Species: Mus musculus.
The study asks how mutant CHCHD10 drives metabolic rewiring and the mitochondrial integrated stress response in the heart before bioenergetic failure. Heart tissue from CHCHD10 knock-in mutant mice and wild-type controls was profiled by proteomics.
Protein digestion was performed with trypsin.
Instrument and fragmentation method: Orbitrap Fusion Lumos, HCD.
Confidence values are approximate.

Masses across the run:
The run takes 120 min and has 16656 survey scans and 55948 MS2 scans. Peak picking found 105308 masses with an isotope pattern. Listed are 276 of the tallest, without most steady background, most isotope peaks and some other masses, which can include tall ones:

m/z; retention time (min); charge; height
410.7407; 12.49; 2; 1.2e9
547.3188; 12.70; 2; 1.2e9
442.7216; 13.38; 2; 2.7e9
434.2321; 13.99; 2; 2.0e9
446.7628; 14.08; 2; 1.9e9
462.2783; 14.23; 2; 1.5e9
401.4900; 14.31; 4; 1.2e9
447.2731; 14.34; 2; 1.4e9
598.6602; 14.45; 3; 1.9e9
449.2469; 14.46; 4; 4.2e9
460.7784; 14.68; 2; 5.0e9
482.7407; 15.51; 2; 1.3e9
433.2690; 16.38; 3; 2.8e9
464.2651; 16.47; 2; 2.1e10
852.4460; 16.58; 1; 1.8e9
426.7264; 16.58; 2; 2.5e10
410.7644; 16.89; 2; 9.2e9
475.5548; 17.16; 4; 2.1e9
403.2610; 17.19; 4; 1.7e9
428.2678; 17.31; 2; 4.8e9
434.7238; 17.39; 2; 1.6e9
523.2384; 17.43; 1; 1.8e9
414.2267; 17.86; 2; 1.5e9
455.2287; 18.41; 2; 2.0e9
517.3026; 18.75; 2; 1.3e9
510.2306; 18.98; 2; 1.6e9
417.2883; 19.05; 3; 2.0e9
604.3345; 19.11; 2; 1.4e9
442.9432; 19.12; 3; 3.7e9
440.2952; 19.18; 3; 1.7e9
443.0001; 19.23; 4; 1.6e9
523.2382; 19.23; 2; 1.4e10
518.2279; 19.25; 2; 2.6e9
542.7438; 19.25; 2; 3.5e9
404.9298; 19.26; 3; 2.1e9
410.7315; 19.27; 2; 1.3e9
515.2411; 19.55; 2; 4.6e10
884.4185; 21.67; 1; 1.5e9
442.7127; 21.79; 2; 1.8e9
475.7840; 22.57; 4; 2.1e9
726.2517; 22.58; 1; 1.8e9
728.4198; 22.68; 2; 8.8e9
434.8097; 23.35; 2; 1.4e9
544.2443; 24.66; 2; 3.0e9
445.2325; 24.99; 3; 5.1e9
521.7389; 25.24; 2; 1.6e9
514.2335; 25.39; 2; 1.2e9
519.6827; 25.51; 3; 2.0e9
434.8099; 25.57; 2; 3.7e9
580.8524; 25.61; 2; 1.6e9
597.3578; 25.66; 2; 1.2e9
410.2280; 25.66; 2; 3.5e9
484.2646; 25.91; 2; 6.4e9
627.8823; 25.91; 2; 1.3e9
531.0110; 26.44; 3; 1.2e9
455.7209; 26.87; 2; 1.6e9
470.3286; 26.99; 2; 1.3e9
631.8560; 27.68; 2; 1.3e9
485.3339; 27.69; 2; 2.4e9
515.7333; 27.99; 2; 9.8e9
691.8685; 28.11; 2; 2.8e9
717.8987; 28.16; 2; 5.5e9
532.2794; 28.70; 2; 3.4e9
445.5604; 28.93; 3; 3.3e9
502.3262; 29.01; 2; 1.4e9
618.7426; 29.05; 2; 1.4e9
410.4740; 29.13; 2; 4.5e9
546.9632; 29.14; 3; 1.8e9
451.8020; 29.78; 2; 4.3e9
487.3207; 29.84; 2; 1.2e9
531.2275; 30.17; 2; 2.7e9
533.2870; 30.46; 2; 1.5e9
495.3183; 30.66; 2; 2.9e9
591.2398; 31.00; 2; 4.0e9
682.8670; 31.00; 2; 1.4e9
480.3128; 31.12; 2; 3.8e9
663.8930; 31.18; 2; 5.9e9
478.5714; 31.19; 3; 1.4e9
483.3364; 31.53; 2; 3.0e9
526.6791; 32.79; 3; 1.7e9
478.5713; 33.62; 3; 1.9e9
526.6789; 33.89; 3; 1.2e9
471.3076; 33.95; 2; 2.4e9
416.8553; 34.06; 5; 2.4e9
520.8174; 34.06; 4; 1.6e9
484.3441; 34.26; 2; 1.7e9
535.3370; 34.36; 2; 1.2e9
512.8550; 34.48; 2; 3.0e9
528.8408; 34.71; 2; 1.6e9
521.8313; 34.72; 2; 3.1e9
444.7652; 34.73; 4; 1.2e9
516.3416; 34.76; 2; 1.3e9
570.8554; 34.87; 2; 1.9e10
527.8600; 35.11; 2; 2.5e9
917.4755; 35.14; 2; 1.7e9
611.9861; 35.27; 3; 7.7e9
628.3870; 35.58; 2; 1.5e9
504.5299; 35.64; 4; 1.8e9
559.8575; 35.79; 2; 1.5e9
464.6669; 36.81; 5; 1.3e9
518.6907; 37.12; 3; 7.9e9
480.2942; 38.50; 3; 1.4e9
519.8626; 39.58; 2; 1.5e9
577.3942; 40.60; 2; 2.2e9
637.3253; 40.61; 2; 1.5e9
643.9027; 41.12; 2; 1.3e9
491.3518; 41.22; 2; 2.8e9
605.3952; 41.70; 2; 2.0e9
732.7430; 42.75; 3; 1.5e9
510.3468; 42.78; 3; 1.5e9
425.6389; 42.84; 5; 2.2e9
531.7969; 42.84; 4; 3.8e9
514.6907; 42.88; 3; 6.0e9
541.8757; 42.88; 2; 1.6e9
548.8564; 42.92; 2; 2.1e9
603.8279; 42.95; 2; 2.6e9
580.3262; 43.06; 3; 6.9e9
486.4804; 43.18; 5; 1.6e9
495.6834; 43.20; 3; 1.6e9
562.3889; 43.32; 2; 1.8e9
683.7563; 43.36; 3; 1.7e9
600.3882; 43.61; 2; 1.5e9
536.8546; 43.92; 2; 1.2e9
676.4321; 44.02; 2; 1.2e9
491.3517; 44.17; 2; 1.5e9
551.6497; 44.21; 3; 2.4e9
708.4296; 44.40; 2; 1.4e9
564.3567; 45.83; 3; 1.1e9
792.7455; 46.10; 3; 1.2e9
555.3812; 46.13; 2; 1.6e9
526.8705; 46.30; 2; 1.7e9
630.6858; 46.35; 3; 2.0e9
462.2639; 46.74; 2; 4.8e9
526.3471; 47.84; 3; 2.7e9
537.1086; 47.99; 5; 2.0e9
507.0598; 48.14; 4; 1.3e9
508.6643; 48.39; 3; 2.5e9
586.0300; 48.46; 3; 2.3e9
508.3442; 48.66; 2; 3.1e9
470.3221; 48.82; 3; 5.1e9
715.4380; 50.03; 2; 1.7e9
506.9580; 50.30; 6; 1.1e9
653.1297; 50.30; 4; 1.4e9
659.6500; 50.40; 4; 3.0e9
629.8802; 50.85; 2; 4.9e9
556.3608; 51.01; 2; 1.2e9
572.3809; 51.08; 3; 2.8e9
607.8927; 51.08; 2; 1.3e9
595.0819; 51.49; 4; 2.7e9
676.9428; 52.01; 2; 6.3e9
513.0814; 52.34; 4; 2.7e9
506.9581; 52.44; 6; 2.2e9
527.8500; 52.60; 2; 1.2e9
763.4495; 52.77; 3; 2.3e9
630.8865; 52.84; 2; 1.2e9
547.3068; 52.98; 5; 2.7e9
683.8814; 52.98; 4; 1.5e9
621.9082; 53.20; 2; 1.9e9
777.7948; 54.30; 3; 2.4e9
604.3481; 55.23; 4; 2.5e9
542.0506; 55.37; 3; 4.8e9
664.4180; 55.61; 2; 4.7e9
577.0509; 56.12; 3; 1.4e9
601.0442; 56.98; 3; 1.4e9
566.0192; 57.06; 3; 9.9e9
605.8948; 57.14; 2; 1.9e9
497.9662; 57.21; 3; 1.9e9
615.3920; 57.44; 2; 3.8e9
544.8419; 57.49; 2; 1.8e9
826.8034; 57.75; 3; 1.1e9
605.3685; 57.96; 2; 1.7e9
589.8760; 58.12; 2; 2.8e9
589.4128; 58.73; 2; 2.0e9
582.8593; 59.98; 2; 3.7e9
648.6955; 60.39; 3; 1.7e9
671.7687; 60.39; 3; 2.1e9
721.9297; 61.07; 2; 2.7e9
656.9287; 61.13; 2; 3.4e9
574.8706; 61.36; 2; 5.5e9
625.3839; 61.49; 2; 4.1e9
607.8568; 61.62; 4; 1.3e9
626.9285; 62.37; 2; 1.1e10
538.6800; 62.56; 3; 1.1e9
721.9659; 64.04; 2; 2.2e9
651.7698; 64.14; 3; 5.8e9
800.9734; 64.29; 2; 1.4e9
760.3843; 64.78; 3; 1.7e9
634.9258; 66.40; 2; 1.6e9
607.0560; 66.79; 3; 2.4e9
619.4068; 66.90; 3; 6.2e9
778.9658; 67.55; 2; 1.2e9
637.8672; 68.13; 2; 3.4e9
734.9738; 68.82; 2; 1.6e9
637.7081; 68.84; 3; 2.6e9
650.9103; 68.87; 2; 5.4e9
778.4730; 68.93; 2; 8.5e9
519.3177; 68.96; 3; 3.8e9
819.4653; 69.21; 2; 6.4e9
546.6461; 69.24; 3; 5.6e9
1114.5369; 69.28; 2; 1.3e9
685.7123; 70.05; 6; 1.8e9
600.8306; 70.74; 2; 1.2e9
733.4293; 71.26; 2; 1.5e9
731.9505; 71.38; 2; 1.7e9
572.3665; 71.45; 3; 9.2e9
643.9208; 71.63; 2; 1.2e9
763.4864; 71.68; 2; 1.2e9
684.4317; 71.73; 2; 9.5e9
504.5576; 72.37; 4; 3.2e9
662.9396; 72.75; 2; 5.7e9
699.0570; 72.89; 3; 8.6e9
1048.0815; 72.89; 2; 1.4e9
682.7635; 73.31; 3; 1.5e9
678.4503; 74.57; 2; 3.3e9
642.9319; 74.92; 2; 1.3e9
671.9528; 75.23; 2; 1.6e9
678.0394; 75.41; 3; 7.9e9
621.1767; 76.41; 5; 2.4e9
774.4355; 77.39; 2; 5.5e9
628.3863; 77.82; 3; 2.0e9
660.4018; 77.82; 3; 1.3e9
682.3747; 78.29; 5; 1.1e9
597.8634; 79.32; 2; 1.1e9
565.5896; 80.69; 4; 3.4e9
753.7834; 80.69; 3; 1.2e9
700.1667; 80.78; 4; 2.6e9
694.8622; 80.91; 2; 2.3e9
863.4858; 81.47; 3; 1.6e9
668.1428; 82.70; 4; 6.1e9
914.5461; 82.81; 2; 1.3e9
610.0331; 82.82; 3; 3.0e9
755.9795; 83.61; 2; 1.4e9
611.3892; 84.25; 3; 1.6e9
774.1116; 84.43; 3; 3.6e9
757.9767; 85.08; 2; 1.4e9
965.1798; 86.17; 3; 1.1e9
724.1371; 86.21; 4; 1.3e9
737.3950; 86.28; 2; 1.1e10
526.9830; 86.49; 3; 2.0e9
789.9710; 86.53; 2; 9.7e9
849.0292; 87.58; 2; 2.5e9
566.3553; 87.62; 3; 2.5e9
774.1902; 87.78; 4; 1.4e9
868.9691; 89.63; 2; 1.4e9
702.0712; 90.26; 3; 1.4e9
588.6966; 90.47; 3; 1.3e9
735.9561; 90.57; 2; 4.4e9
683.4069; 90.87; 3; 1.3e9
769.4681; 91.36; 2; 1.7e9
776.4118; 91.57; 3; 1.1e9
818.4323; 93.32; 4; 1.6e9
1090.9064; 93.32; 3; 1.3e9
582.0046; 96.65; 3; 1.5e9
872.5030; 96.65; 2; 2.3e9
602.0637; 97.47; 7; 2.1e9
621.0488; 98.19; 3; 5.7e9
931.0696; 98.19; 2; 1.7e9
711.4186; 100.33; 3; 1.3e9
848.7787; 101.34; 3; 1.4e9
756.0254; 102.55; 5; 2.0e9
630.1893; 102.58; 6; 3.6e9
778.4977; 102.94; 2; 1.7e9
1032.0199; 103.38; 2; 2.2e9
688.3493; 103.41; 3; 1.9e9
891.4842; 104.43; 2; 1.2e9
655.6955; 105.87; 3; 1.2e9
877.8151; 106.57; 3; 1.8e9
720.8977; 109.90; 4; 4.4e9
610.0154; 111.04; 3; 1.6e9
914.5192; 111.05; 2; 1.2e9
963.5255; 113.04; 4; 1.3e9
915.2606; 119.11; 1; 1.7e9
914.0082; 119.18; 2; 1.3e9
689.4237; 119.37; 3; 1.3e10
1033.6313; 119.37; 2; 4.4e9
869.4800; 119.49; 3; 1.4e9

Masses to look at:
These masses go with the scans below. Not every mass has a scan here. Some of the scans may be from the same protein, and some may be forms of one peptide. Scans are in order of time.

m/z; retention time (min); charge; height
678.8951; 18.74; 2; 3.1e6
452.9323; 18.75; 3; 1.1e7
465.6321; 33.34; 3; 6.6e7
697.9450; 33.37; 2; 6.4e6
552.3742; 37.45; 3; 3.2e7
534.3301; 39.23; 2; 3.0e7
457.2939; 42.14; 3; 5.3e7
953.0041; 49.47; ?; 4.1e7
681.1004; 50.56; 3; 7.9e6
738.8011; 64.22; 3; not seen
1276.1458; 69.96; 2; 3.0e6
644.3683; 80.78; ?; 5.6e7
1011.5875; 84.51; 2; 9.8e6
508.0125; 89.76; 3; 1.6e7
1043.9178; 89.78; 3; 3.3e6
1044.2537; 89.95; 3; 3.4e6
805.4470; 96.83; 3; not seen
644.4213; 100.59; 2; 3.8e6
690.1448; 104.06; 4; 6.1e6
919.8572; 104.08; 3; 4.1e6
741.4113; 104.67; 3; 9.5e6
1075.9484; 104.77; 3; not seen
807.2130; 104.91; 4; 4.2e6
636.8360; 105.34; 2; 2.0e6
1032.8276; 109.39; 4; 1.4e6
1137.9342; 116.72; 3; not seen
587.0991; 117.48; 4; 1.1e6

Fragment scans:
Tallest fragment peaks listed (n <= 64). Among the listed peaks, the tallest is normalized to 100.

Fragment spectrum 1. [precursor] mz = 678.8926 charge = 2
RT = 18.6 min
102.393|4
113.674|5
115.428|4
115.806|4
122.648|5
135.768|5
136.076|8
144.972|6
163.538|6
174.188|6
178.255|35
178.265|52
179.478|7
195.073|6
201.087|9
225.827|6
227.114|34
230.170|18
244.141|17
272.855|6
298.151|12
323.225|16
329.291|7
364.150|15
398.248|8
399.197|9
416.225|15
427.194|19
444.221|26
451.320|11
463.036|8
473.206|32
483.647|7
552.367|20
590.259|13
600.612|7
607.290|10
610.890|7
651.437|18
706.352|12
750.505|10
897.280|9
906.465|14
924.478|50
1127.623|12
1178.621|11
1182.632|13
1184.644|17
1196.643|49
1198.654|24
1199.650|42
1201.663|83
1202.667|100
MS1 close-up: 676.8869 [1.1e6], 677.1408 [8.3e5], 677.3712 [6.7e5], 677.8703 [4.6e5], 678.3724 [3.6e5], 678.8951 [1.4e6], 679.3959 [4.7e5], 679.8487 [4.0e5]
Top candidate: SRAEYVVTK(tmtpro)
Confidence: confident
Other possibilities: none
Matched peaks: 451.320 -> y1, 552.367 -> y2, 651.437 -> y3, 750.505 -> y4, 244.141 -> b2, 444.221 -> b4, 607.290 -> b5, 706.352 -> b6, 906.465 -> b8, 227.114 -> b2-NH3, 298.151 -> b3-NH3, 427.194 -> b4-NH3, 590.259 -> b5-NH3, 416.225 -> a4, 364.150 -> int. AEY, 136.076 -> immonium Y

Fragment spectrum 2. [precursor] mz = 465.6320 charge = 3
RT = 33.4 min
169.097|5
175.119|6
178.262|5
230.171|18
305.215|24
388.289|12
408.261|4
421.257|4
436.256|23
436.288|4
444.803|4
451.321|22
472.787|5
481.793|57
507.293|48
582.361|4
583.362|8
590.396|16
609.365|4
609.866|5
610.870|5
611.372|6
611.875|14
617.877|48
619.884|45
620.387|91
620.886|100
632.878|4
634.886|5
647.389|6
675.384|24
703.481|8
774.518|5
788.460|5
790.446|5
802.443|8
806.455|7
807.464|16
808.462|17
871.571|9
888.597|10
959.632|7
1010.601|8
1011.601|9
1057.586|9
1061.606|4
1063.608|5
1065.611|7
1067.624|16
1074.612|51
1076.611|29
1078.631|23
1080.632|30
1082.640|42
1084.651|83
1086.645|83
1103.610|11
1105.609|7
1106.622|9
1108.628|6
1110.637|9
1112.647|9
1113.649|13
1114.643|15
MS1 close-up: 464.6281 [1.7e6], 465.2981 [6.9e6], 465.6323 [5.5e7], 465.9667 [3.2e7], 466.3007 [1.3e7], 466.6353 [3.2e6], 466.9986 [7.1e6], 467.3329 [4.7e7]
Top candidate: (tmtpro)-MAPALRK(tmtpro)
Confidence: confident
Other possibilities: none
Matched peaks: 451.321 -> y1, 888.597 -> y5, 444.803 -> y5^2+, 959.632 -> y6, 436.256 -> b1, 507.293 -> b2, 675.384 -> b4, 788.460 -> b5, 472.787 -> b6^2+, 590.396 -> y2-NH3, 703.481 -> y3-NH3, 774.518 -> y4-NH3, 871.571 -> y5-NH3, 436.288 -> y5-NH3^2+, 408.261 -> a1, 647.389 -> a4, 305.215 -> cleaved tag

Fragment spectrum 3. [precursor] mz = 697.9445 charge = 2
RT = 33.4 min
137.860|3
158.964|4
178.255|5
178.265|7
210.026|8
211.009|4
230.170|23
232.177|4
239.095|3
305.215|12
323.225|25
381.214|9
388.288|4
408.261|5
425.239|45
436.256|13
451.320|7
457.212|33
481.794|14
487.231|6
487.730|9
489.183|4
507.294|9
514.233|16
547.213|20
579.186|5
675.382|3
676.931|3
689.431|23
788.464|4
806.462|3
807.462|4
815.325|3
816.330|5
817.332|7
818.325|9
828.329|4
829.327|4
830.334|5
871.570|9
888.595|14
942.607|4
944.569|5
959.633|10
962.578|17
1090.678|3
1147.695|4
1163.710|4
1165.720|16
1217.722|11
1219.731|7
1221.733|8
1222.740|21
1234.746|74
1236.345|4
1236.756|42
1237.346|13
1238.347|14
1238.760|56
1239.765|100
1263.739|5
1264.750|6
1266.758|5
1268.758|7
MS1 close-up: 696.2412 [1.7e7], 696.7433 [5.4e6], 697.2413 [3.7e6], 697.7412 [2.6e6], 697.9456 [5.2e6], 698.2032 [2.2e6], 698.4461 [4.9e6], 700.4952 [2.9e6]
Same neutral mass as scan 2, in a different charge state and at about the same time. Recurring here: scan 2's b1, b2, b4, b5, y1, y5 and y6.
Top candidate: (tmtpro)-MAPALRK(tmtpro)
Confidence: fairly confident
Other possibilities: none
Matched peaks: 451.320 -> y1, 888.595 -> y5, 959.633 -> y6, 436.256 -> b1, 507.294 -> b2, 675.382 -> b4, 788.464 -> b5, 944.569 -> b6, 871.570 -> y5-NH3, 942.607 -> y6-NH3, 408.261 -> a1, 689.431 -> precursor-NH3^2+, 305.215 -> cleaved tag

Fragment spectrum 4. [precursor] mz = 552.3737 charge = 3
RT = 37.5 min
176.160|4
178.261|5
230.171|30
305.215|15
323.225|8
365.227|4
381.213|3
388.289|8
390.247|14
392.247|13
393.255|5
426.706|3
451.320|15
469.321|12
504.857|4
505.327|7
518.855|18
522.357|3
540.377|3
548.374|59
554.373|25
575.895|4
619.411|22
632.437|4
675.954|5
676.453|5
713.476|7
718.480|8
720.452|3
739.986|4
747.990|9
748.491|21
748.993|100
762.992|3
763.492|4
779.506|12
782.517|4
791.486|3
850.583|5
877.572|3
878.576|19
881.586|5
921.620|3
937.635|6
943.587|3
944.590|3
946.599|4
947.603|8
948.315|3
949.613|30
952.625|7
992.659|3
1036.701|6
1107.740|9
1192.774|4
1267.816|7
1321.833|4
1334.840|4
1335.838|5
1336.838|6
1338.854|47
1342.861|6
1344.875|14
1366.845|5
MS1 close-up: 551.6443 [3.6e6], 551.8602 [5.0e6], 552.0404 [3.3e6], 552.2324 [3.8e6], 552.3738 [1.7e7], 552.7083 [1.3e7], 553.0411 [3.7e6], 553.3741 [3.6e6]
Top candidate: (tmtpro)-SK(tmtpro)IVPAK(tmtpro)
Confidence: fairly confident
Other possibilities: (tmtpro)-SIK(tmtpro)VPAK(tmtpro), doubtful
These differ by one swap of neighbours.
Matched peaks (top candidate): 451.320 -> y1, 522.357 -> y2, 619.411 -> y3, 718.480 -> y4, 632.437 -> y6^2+, 392.247 -> b1, 937.635 -> b3, 469.321 -> b3^2+, 1036.701 -> b4, 518.855 -> b4^2+, 505.327 -> y2-NH3, 305.215 -> cleaved tag

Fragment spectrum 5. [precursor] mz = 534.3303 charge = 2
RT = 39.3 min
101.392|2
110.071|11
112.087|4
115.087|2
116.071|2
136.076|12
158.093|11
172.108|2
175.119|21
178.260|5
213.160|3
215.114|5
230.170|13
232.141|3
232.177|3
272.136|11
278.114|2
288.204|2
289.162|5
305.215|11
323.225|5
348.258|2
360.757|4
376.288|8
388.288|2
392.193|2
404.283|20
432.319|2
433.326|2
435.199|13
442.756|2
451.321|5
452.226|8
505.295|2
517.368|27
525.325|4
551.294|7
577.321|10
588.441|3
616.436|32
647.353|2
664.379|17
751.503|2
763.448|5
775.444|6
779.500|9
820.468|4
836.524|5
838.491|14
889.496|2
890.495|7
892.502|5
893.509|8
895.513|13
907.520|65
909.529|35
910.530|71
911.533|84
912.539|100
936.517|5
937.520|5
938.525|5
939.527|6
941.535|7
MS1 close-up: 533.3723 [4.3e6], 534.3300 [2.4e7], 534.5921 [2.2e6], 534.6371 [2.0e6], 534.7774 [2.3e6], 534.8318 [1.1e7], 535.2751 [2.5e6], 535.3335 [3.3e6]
Top candidate: (tmtpro)-VLVYGGR
Confidence: confident
Other possibilities: none
Matched peaks: 175.119 -> y1, 232.141 -> y2, 289.162 -> y3, 452.226 -> y4, 551.294 -> y5, 664.379 -> y6, 404.283 -> b1, 517.368 -> b2, 616.436 -> b3, 779.500 -> b4, 836.524 -> b5, 158.093 -> y1-NH3, 215.114 -> y2-NH3, 272.136 -> y3-NH3, 435.199 -> y4-NH3, 647.353 -> y6-NH3, 376.288 -> a1, 588.441 -> a3, 751.503 -> a4, 525.325 -> precursor-H2O^2+, 278.114 -> int. YGG, 112.087 -> immonium R-NH3, 136.076 -> immonium Y, 305.215 -> cleaved tag

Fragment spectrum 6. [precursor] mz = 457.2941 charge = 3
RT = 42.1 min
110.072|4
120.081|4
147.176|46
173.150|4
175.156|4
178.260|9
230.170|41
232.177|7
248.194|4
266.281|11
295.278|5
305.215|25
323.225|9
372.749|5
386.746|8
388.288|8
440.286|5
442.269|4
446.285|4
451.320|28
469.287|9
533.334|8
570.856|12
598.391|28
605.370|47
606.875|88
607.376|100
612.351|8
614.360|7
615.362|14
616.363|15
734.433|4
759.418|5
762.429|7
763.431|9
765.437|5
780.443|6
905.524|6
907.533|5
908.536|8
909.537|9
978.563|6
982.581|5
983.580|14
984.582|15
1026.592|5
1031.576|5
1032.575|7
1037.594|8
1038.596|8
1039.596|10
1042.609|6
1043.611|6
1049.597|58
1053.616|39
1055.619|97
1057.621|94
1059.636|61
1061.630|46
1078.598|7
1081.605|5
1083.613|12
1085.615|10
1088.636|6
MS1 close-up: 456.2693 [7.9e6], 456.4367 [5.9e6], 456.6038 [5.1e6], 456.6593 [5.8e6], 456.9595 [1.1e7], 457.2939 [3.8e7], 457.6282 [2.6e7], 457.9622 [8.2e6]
Top candidate: no reliable match

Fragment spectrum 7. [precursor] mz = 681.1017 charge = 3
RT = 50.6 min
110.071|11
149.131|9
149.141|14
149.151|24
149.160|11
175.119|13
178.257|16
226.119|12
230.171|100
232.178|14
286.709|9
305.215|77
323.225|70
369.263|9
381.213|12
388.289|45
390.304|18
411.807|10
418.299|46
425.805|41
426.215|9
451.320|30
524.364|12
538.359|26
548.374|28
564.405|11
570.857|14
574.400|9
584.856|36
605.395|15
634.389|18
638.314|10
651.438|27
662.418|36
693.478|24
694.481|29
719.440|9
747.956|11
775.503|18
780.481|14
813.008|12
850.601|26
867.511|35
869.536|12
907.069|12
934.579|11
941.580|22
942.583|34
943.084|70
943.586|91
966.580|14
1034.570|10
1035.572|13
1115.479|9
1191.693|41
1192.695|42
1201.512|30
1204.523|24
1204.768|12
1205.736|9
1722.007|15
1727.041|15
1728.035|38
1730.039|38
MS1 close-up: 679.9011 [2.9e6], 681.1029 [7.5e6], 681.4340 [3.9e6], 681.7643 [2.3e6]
Top candidate: (tmtpro)-LK(tmtpro)PQVSESK(tmtpro)L
Confidence: confident
Other possibilities: none
Matched peaks: 564.405 -> y2, 651.438 -> y3, 780.481 -> y4, 867.511 -> y5, 966.580 -> y6, 1191.693 -> y8, 418.299 -> b1, 850.601 -> b2, 425.805 -> b2^2+, 538.359 -> b4^2+, 390.304 -> a1, 305.215 -> cleaved tag, 1192.695 -> y8 M+1

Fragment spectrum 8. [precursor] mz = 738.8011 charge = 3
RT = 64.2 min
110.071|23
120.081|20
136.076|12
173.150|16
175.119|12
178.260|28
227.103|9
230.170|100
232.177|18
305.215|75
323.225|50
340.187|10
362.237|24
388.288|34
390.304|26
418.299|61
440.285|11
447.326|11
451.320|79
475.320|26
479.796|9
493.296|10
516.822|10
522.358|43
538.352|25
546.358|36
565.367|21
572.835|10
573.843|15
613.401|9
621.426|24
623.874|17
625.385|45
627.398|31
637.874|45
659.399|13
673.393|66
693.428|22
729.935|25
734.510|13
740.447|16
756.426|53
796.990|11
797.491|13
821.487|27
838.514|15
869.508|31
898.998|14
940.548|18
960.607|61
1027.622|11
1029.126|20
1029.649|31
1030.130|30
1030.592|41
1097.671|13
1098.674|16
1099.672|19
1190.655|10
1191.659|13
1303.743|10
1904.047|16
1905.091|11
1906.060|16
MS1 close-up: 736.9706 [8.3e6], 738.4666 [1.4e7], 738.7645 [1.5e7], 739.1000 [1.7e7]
Top candidate: no confident match
Some peaks fit a peptide that may have been co-isolated: (tmtpro)-GIAFQK(tmtpro)PEIVAK(tmtpro) (3+, m/z 738.47): 451.320 -> y1, 475.320 -> b2, 522.358 -> y2, 546.358 -> b3, 621.426 -> y3, 693.428 -> b4, 734.510 -> y4, 821.487 -> b5, 960.607 -> y6

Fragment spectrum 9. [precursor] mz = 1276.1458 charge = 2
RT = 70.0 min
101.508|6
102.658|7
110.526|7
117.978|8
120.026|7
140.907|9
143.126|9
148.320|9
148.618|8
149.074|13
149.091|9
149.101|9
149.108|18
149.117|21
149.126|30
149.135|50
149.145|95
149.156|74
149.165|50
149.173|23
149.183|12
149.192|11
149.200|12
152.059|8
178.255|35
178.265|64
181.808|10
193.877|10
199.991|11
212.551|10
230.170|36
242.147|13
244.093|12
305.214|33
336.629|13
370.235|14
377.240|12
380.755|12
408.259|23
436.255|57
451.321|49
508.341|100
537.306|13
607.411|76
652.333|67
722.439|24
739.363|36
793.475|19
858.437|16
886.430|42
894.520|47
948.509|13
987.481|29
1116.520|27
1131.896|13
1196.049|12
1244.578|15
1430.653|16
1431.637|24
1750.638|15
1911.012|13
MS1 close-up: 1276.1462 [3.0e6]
Top candidate: (tmtpro)-MTDSFTEQADQVTADVGK(tmtpro)
Confidence: confident
Other possibilities: none
Matched peaks: 451.321 -> y1, 508.341 -> y2, 607.411 -> y3, 722.439 -> y4, 793.475 -> y5, 894.520 -> y6, 436.255 -> b1, 537.306 -> b2, 652.333 -> b3, 739.363 -> b4, 886.430 -> b5, 987.481 -> b6, 1116.520 -> b7, 1244.578 -> b8, 1430.653 -> b10, 408.259 -> a1, 858.437 -> a5, 244.093 -> int. DQ, 305.214 -> cleaved tag

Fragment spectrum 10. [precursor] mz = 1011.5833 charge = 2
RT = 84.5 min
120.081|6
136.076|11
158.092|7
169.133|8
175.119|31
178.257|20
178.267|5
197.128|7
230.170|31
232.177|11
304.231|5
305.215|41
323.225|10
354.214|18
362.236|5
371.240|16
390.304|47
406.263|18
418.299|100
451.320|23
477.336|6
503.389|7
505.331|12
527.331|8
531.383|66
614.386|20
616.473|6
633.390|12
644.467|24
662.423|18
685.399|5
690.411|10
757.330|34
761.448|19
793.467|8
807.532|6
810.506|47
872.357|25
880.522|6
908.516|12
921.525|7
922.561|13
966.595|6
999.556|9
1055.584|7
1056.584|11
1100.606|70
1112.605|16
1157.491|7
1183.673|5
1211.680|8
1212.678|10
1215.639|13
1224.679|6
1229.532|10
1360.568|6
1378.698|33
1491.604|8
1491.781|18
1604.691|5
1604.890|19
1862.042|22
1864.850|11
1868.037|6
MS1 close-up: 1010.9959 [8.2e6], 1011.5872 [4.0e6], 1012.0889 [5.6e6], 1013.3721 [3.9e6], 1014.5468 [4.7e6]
Top candidate: (tmtpro)-LLIYDTSNLASGVPVR
Confidence: confident
Other possibilities: none
Matched peaks: 175.119 -> y1, 371.240 -> y3, 527.331 -> y5, 685.399 -> y7, 999.556 -> y10, 1100.606 -> y11, 1215.639 -> y12, 1378.698 -> y13, 1491.781 -> y14, 418.299 -> b1, 531.383 -> b2, 644.467 -> b3, 807.532 -> b4, 922.561 -> b5, 1224.679 -> b8, 158.092 -> y1-NH3, 354.214 -> y3-NH3, 390.304 -> a1, 503.389 -> a2, 616.473 -> a3, 169.133 -> int. VP-CO, 197.128 -> int. VP, 136.076 -> immonium Y, 305.215 -> cleaved tag

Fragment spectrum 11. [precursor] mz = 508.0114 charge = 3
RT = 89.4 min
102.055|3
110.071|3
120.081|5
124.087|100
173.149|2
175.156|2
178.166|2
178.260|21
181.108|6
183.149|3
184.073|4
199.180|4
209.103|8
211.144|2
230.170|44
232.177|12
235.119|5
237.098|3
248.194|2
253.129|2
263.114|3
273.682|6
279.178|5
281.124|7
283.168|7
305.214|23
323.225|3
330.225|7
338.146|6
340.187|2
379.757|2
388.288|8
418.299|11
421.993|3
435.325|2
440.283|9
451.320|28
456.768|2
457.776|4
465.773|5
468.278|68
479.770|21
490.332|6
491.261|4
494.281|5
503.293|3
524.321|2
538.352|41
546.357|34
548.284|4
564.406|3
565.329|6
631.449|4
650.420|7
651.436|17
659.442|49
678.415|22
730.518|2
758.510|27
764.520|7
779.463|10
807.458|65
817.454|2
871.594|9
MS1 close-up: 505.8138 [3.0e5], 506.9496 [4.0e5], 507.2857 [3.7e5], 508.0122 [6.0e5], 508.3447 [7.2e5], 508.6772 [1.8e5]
Top candidate: (tmtpro)-LQLVLLSK(tmtpro)
Confidence: confident
Other possibilities: none
Matched peaks: 451.320 -> y1, 538.352 -> y2, 651.436 -> y3, 764.520 -> y4, 418.299 -> b1, 546.357 -> b2, 659.442 -> b3, 758.510 -> b4, 871.594 -> b5, 631.449 -> a3, 730.518 -> a4, 305.214 -> cleaved tag

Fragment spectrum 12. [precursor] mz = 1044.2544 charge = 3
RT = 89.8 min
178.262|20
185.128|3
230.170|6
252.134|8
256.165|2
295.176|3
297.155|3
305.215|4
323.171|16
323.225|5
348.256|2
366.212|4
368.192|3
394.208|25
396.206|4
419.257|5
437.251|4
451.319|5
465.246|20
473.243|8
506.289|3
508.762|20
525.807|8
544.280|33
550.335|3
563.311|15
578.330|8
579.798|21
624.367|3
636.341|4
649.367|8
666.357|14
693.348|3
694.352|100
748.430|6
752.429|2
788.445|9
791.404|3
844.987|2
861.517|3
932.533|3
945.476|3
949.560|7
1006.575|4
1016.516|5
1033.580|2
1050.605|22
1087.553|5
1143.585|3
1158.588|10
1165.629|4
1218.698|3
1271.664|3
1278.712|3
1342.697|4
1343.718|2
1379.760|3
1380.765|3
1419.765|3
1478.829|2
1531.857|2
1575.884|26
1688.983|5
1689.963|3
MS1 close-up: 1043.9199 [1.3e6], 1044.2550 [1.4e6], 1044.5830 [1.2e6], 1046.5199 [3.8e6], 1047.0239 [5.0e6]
Top candidate: (tmtpro)-NSGMPPGAAAIAVLPVTLDTPMNRK(tmtpro) picked at isotope +1
Confidence: confident
Other possibilities: none
Matched peaks: 451.319 -> y1, 949.560 -> y5, 1050.605 -> y6, 525.807 -> y6^2+, 1165.629 -> y7, 1278.712 -> y8, 1379.760 -> y9, 1478.829 -> y10, 1575.884 -> y11, 788.445 -> y11^2+, 1688.983 -> y12, 844.987 -> y12^2+, 1218.698 -> y21^2+, 419.257 -> b1, 506.289 -> b2, 563.311 -> b3, 694.352 -> b4, 791.404 -> b5, 945.476 -> b7, 1016.516 -> b8, 1087.553 -> b9, 1158.588 -> b10, 1271.664 -> b11, 1342.697 -> b12, 932.533 -> y5-NH3, 1033.580 -> y6-NH3, 666.357 -> a4, 185.128 -> int. AI, 252.134 -> int. PPG, 256.165 -> int. AAI, 297.155 -> int. PGAA, 323.171 -> int. PPGA, 368.192 -> int. PGAAA, 394.208 -> int. PPGAA, 465.246 -> int. PPGAAA, 305.215 -> cleaved tag, 1380.765 -> y9 M+1

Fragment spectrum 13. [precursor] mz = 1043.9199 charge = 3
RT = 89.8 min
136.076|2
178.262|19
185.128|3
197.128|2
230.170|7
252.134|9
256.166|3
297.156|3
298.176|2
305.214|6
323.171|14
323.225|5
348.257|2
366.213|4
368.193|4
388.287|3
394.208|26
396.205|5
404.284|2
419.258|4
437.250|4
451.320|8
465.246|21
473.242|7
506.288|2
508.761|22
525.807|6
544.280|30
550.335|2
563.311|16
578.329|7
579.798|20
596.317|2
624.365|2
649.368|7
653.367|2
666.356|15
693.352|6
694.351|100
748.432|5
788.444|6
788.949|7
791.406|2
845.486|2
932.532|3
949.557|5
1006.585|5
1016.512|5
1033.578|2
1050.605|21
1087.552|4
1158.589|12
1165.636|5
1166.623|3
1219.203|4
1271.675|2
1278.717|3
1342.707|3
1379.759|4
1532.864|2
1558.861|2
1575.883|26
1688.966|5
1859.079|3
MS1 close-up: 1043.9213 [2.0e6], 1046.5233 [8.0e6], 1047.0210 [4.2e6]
Top candidate: (tmtpro)-NSGMPPGAAAIAVLPVTLDTPMNRK(tmtpro)
Confidence: confident
Other possibilities: none
Matched peaks: 451.320 -> y1, 949.557 -> y5, 1050.605 -> y6, 525.807 -> y6^2+, 1165.636 -> y7, 1278.717 -> y8, 1379.759 -> y9, 1575.883 -> y11, 788.444 -> y11^2+, 1688.966 -> y12, 1859.079 -> y14, 419.258 -> b1, 506.288 -> b2, 563.311 -> b3, 694.351 -> b4, 791.406 -> b5, 1016.512 -> b8, 1087.552 -> b9, 1158.589 -> b10, 1271.675 -> b11, 1342.707 -> b12, 932.532 -> y5-NH3, 1033.578 -> y6-NH3, 1558.861 -> y11-NH3, 666.356 -> a4, 185.128 -> int. AI, 197.128 -> int. PV, 252.134 -> int. PPG, 256.166 -> int. AAI, 297.156 -> int. PGAA, 298.176 -> int. PVT, 323.171 -> int. PPGA, 368.193 -> int. PGAAA, 394.208 -> int. PPGAA, 465.246 -> int. PPGAAA, 305.214 -> cleaved tag, 788.949 -> y11^2+ M+1

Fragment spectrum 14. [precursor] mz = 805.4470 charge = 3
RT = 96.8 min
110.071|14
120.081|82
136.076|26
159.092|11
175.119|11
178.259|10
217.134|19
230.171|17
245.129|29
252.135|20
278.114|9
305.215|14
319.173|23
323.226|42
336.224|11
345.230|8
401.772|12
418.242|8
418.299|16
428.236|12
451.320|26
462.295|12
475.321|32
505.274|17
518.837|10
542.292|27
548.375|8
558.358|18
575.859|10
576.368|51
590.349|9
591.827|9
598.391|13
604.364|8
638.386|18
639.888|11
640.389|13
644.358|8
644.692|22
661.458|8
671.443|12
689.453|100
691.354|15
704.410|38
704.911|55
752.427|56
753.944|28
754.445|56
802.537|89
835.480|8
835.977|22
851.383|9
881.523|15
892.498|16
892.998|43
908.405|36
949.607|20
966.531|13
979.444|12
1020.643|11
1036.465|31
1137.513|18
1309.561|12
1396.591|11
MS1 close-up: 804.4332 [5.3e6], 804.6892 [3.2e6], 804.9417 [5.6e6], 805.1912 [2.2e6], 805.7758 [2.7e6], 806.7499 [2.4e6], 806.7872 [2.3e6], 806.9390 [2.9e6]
Top candidate: none found
Some peaks fit a peptide that may have been co-isolated: (tmtpro)-GLTLLFASGDTGAGC(cam)WSVSGR (3+, m/z 806.08): 175.119 -> y1, 319.173 -> y3, 418.242 -> y4, 475.321 -> b2, 505.274 -> y5, 576.368 -> b3, 689.453 -> b4, 691.354 -> y6, 802.537 -> b5, 851.383 -> y7, 908.405 -> y8, 949.607 -> b6, 979.444 -> y9, 1020.643 -> b7, 1036.465 -> y10, 1137.513 -> y11, 1309.561 -> y13, 1396.591 -> y14

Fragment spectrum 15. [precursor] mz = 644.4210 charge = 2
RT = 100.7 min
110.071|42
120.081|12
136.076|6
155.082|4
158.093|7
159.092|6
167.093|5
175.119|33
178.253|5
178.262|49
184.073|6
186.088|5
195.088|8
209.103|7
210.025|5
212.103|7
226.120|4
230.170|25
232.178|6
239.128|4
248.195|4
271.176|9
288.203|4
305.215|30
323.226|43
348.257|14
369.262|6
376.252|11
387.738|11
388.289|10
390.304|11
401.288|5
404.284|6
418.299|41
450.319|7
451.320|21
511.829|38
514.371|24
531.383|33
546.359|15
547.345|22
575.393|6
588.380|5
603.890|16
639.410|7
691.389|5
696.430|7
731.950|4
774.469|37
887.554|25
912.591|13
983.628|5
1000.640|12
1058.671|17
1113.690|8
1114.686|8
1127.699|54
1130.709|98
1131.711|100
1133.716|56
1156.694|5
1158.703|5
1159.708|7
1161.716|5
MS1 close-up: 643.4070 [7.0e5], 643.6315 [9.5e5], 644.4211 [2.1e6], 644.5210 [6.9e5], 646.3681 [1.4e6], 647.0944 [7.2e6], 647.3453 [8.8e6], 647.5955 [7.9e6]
Top candidate: (tmtpro)-AGLVELLLR
Confidence: confident
Other possibilities: none
Matched peaks: 175.119 -> y1, 288.203 -> y2, 401.288 -> y3, 514.371 -> y4, 912.591 -> y8, 376.252 -> b1, 546.359 -> b3, 774.469 -> b5, 887.554 -> b6, 1000.640 -> b7, 158.093 -> y1-NH3, 271.176 -> y2-NH3, 348.257 -> a1, 305.215 -> cleaved tag

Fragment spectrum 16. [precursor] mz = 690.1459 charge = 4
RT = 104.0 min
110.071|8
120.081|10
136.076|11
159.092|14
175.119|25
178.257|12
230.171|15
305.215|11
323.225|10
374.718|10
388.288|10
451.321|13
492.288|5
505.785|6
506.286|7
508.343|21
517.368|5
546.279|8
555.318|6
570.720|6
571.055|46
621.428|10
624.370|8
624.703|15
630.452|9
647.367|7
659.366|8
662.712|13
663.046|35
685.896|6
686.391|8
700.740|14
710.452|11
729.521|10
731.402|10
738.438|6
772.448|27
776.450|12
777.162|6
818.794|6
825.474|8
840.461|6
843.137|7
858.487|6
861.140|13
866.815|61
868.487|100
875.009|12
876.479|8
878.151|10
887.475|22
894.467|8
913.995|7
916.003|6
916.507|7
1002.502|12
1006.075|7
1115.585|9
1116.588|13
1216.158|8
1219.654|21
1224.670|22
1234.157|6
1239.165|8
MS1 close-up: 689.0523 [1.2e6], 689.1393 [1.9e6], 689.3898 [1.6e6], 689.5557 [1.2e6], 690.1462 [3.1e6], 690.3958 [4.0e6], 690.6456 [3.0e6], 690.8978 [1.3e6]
Top candidate: (tmtpro)-SRAEYVVTK(tmtpro)LDDLINWAR
Confidence: confident
Other possibilities: none
Matched peaks: 175.119 -> y1, 546.279 -> y4, 659.366 -> y5, 772.448 -> y6, 887.475 -> y7, 1002.502 -> y8, 1115.585 -> y9, 374.718 -> b4^2+, 505.785 -> b6^2+, 555.318 -> b7^2+, 624.370 -> b11^3+, 662.712 -> b12^3+, 731.402 -> b4-NH3, 894.467 -> b5-NH3, 776.450 -> int. K(tmtpro)LDD, 136.076 -> immonium Y, 159.092 -> immonium W, 305.215 -> cleaved tag, 506.286 -> b6^2+ M+1, 624.703 -> b11^3+ M+1, 1116.588 -> y9 M+1

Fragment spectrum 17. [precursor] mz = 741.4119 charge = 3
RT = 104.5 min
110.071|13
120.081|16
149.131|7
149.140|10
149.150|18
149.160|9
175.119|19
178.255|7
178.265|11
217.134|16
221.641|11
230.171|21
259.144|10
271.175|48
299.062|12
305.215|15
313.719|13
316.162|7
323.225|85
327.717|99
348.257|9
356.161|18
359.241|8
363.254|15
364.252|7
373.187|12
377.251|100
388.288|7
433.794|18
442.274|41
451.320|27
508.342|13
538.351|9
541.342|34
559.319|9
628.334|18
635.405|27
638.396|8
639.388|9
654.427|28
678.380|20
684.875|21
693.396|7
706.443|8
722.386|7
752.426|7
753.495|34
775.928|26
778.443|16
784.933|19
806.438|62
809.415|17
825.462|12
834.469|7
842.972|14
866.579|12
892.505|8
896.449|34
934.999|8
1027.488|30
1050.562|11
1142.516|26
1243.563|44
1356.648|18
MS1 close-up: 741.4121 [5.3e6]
Top candidate: (tmtpro)-HVLVILTDMSSYAEALR
Confidence: confident
Other possibilities: none
Matched peaks: 175.119 -> y1, 359.241 -> y3, 559.319 -> y5, 722.386 -> y6, 809.415 -> y7, 896.449 -> y8, 1027.488 -> y9, 1142.516 -> y10, 1243.563 -> y11, 1356.648 -> y12, 442.274 -> b1, 221.641 -> b1^2+, 541.342 -> b2, 271.175 -> b2^2+, 654.427 -> b3, 327.717 -> b3^2+, 753.495 -> b4, 377.251 -> b4^2+, 866.579 -> b5, 433.794 -> b5^2+, 110.071 -> immonium H, 305.215 -> cleaved tag

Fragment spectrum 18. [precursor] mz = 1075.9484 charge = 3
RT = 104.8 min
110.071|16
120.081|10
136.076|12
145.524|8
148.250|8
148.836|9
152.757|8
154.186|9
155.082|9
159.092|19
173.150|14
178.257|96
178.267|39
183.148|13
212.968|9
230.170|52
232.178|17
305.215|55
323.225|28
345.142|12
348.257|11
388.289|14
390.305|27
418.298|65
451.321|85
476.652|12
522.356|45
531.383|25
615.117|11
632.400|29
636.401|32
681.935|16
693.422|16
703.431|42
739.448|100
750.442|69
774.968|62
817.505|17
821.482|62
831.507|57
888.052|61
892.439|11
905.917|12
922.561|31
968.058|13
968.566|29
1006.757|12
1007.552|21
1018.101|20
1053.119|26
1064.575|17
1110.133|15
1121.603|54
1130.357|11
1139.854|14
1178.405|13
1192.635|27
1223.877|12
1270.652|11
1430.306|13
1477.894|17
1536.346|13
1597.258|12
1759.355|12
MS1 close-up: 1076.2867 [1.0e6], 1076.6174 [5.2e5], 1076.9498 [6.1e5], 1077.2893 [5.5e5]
Top candidate: (tmtpro)-LLGDQK(tmtpro)VDAILC(cam)VAGGWAGGNAK(tmtpro)
Confidence: confident
Other possibilities: none
Matched peaks: 451.321 -> y1, 522.356 -> y2, 636.401 -> y3, 693.422 -> y4, 750.442 -> y5, 821.482 -> y6, 1007.552 -> y7, 1064.575 -> y8, 1121.603 -> y9, 1192.635 -> y10, 418.298 -> b1, 531.383 -> b2, 703.431 -> b4, 632.400 -> b6^2+, 681.935 -> b7^2+, 1477.894 -> b8, 739.448 -> b8^2+, 774.968 -> b9^2+, 831.507 -> b10^2+, 888.052 -> b11^2+, 968.058 -> b12^2+, 1053.119 -> b14^2+, 1110.133 -> b16^2+, 390.305 -> a1, 159.092 -> immonium W, 305.215 -> cleaved tag, 968.566 -> b12^2+ M+1

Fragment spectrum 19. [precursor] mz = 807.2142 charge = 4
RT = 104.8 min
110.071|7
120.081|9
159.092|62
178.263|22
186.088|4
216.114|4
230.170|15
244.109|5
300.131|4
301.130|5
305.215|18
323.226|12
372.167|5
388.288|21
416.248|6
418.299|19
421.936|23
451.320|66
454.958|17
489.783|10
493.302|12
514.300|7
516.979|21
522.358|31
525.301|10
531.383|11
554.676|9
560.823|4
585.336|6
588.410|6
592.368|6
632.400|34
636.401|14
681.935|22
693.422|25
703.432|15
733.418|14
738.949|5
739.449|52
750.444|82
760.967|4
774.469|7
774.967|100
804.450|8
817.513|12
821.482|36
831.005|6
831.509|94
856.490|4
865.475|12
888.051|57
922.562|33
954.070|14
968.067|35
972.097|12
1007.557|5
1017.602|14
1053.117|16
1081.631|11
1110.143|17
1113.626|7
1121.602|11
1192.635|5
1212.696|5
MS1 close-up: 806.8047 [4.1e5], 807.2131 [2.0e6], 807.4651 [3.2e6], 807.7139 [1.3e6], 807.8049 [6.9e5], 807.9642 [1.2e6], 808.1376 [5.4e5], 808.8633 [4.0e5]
Same neutral mass as scan 18, at another charge and at about the same time. Shared peaks include that scan's y2, y3, y4, y5, y6, y7, y9 and y10.
Top candidate: (tmtpro)-LLGDQK(tmtpro)VDAILC(cam)VAGGWAGGNAK(tmtpro)
Confidence: confident
Other possibilities: none
Matched peaks: 451.320 -> y1, 522.358 -> y2, 636.401 -> y3, 693.422 -> y4, 750.444 -> y5, 821.482 -> y6, 1007.557 -> y7, 1121.602 -> y9, 1192.635 -> y10, 418.299 -> b1, 531.383 -> b2, 588.410 -> b3, 703.432 -> b4, 632.400 -> b6^2+, 681.935 -> b7^2+, 739.449 -> b8^2+, 774.967 -> b9^2+, 831.509 -> b10^2+, 888.051 -> b11^2+, 968.067 -> b12^2+, 1017.602 -> b13^2+, 1053.117 -> b14^2+, 1081.631 -> b15^2+, 1110.143 -> b16^2+, 733.418 -> y5-NH3, 804.450 -> y6-NH3, 186.088 -> int. NA, 216.114 -> int. GW-CO, 244.109 -> int. GW, 300.131 -> int. AGGN, 301.130 -> int. GGW, 372.167 -> int. AGGW, 159.092 -> immonium W, 305.215 -> cleaved tag

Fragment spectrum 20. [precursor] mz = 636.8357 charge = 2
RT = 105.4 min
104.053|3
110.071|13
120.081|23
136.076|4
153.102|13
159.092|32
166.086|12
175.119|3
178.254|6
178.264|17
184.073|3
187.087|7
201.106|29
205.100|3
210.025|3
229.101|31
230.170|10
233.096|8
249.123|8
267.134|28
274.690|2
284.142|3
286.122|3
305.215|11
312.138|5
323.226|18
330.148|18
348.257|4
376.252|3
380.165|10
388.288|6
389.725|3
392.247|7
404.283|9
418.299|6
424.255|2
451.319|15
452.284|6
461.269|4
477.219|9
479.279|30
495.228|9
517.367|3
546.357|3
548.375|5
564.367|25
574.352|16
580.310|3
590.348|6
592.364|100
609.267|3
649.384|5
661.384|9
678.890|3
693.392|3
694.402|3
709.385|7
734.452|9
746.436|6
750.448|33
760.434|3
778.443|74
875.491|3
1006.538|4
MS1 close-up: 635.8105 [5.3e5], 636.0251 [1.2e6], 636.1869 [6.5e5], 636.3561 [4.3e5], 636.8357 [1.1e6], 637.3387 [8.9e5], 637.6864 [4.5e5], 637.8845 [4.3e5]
Top candidate: (tmtpro)-SSLWPMTF
Confidence: confident
Other possibilities: none
Matched peaks: 166.086 -> y1, 267.134 -> y2, 495.228 -> y4, 392.247 -> b1, 479.279 -> b2, 592.364 -> b3, 778.443 -> b4, 875.491 -> b5, 1006.538 -> b6, 249.123 -> y2-H2O, 380.165 -> y3-H2O, 477.219 -> y4-H2O, 461.269 -> b2-H2O, 574.352 -> b3-H2O, 760.434 -> b4-H2O, 564.367 -> a3, 750.448 -> a4, 201.106 -> int. PM-CO, 205.100 -> int. MT-CO, 229.101 -> int. PM, 233.096 -> int. MT, 284.142 -> int. WP, 312.138 -> int. PMT-H2O, 330.148 -> int. PMT, 104.053 -> immonium M, 120.081 -> immonium F, 159.092 -> immonium W, 305.215 -> cleaved tag

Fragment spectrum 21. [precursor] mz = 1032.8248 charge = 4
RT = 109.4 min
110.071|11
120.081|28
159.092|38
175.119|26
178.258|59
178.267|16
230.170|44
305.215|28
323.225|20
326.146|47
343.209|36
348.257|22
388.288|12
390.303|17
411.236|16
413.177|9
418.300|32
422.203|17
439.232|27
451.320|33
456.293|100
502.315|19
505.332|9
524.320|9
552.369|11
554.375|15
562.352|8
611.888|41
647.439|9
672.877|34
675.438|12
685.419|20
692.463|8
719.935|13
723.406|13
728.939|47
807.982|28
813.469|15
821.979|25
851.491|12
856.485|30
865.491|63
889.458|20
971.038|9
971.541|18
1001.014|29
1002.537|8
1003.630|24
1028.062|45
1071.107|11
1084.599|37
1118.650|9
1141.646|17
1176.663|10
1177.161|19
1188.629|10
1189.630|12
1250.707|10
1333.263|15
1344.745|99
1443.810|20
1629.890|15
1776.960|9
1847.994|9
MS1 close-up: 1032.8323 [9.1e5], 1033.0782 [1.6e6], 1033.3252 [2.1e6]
Top candidate: (tmtpro)-ISGIK(tmtpro)DFSWSPGGNIIAFWVPEDK(tmtpro)DIPAR
Confidence: confident
Other possibilities: none
Matched peaks: 175.119 -> y1, 343.209 -> y3, 456.293 -> y4, 1003.630 -> y6, 502.315 -> y6^2+, 1118.650 -> y7, 1344.745 -> y9, 672.877 -> y9^2+, 1443.810 -> y10, 1629.890 -> y11, 1776.960 -> y12, 1847.994 -> y13, 418.300 -> b1, 505.332 -> b2, 562.352 -> b3, 675.438 -> b4, 554.375 -> b5^2+, 611.888 -> b6^2+, 685.419 -> b7^2+, 728.939 -> b8^2+, 821.979 -> b9^2+, 865.491 -> b10^2+, 971.038 -> b13^2+, 1028.062 -> b14^2+, 1084.599 -> b15^2+, 1176.663 -> b17^2+, 719.935 -> b8-H2O^2+, 813.469 -> b9-NH3^2+, 856.485 -> b10-H2O^2+, 390.303 -> a1, 647.439 -> a4, 326.146 -> int. PGGN, 439.232 -> int. PGGNI, 889.458 -> int. PEDK(tmtpro)D, 1002.537 -> int. PEDK(tmtpro)DI, 120.081 -> immonium F, 159.092 -> immonium W, 305.215 -> cleaved tag, 971.541 -> b13^2+ M+1, 1177.161 -> b17^2+ M+1

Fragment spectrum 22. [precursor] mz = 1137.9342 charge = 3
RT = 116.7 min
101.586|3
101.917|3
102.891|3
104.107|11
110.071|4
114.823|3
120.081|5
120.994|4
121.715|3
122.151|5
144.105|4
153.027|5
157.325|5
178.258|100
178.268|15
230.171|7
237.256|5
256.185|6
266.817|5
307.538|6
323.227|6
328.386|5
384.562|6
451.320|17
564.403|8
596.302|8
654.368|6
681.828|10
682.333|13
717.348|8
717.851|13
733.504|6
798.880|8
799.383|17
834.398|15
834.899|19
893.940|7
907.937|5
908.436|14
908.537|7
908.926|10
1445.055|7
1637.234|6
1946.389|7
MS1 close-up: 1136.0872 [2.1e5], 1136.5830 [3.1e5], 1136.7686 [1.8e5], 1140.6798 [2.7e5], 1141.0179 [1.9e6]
Top candidate: (tmtpro)-GYGLC(cam)HGAAGNAYAFLALYNLTQDLK(tmtpro) picked at isotope +2
Confidence: leaning
Other possibilities: (tmtpro)-GYGLC(cam)HGAAGNAYAFLALYN(deam)LTQDLK(tmtpro) picked at isotope +1, doubtful
The 1 Da shift has two readings: isotope or deamidation.
Matched peaks (top candidate): 451.320 -> y1, 564.403 -> y2, 908.537 -> y5, 596.302 -> b9^2+, 681.828 -> b11^2+, 717.348 -> b12^2+, 798.880 -> b13^2+, 834.398 -> b14^2+, 907.937 -> b15^2+, 110.071 -> immonium H, 120.081 -> immonium F, 682.333 -> b11^2+ M+1, 717.851 -> b12^2+ M+1, 799.383 -> b13^2+ M+1, 834.899 -> b14^2+ M+1, 908.436 -> b15^2+ M+1

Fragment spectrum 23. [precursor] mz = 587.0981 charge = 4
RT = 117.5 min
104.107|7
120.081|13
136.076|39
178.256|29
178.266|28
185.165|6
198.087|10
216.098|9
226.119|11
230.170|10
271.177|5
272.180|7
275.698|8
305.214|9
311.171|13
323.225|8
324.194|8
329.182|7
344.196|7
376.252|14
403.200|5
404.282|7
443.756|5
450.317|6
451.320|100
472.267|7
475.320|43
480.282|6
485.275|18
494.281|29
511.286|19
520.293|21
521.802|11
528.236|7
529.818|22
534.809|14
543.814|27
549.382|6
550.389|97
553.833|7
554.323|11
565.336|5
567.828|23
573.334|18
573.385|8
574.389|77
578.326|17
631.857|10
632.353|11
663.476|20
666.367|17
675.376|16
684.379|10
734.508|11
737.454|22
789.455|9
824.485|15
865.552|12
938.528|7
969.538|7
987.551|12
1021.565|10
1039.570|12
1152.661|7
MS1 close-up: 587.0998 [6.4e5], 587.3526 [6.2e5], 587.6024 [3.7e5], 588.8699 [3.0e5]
Top candidate: (tmtpro)-AVVYSNTIQSIMAIVK(tmtpro)
Confidence: confident
Other possibilities: none
Matched peaks: 451.320 -> y1, 550.389 -> y2, 275.698 -> y2^2+, 663.476 -> y3, 734.508 -> y4, 865.552 -> y5, 443.756 -> y13^4+, 376.252 -> b1, 475.320 -> b2, 574.389 -> b3, 737.454 -> b4, 824.485 -> b5, 938.528 -> b6, 1039.570 -> b7, 1152.661 -> b8, 1021.565 -> b7-H2O, 198.087 -> int. NT-H2O, 216.098 -> int. NT, 311.171 -> int. NTI-H2O, 329.182 -> int. NTI, 403.200 -> int. SIMA, 136.076 -> immonium Y, 305.214 -> cleaved tag

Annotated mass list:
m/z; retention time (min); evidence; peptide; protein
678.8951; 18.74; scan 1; SRAEYVVTK(tmtpro); Ndufs7
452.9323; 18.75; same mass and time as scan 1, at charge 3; SRAEYVVTK(tmtpro); Ndufs7
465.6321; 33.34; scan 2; (tmtpro)-MAPALRK(tmtpro); Ndufs7
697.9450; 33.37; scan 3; (tmtpro)-MAPALRK(tmtpro); Ndufs7
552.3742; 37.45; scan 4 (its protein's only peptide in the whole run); (tmtpro)-SK(tmtpro)IVPAK(tmtpro); Fsip2 (rests on one peptide)
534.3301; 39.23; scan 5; (tmtpro)-VLVYGGR; Qdpr
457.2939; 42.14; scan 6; unlabelled; -
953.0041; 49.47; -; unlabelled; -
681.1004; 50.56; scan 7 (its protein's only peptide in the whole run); (tmtpro)-LK(tmtpro)PQVSESK(tmtpro)L; Acot8 (rests on one peptide)
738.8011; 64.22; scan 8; unlabelled; -
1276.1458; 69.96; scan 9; (tmtpro)-MTDSFTEQADQVTADVGK(tmtpro); Qdpr
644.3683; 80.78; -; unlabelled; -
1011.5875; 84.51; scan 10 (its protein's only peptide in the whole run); (tmtpro)-LLIYDTSNLASGVPVR; Ig kappa chain V-VI region NQ2-6.1 (P04945) (rests on one peptide)
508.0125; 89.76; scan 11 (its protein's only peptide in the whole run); (tmtpro)-LQLVLLSK(tmtpro); Poglut3 (rests on one peptide)
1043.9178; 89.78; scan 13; (tmtpro)-NSGMPPGAAAIAVLPVTLDTPMNRK(tmtpro); Qdpr
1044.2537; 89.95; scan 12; (tmtpro)-NSGMPPGAAAIAVLPVTLDTPMNRK(tmtpro) picked at isotope +1; Qdpr
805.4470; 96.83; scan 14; unlabelled; -
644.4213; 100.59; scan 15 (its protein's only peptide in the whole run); (tmtpro)-AGLVELLLR; Sntb2 (rests on one peptide)
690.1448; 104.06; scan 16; (tmtpro)-SRAEYVVTK(tmtpro)LDDLINWAR; Ndufs7
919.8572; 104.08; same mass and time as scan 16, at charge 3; (tmtpro)-SRAEYVVTK(tmtpro)LDDLINWAR; Ndufs7
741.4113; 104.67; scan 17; (tmtpro)-HVLVILTDMSSYAEALR; Atp6v1b2 (or a close relative)
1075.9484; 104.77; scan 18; (tmtpro)-LLGDQK(tmtpro)VDAILC(cam)VAGGWAGGNAK(tmtpro); Qdpr
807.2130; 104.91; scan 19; (tmtpro)-LLGDQK(tmtpro)VDAILC(cam)VAGGWAGGNAK(tmtpro); Qdpr
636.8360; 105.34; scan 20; (tmtpro)-SSLWPMTF; Ndufs7
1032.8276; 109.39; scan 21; (tmtpro)-ISGIK(tmtpro)DFSWSPGGNIIAFWVPEDK(tmtpro)DIPAR; Eif3b
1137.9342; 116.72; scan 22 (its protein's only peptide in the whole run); (tmtpro)-GYGLC(cam)HGAAGNAYAFLALYNLTQDLK(tmtpro) picked at isotope +2 (uncertain); Lancl1 (rests on one peptide)
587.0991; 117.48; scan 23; (tmtpro)-AVVYSNTIQSIMAIVK(tmtpro); Gnai2

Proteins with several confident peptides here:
- Scans 1, 2, 3, 16 and 20: 4 peptides of NADH dehydrogenase [ubiquinone] iron-sulfur protein 7, mitochondrial (Ndufs7, Q9DC70). These scans cover residues 69-86, 88-95 and 141-147 of its 224 residues.
- Scans 5, 9, 12, 13, 18 and 19: 4 peptides of Dihydropteridine reductase (Qdpr, Q8BVI4). These scans cover residues 10-16, 53-93 and 165-189 of its 241 residues.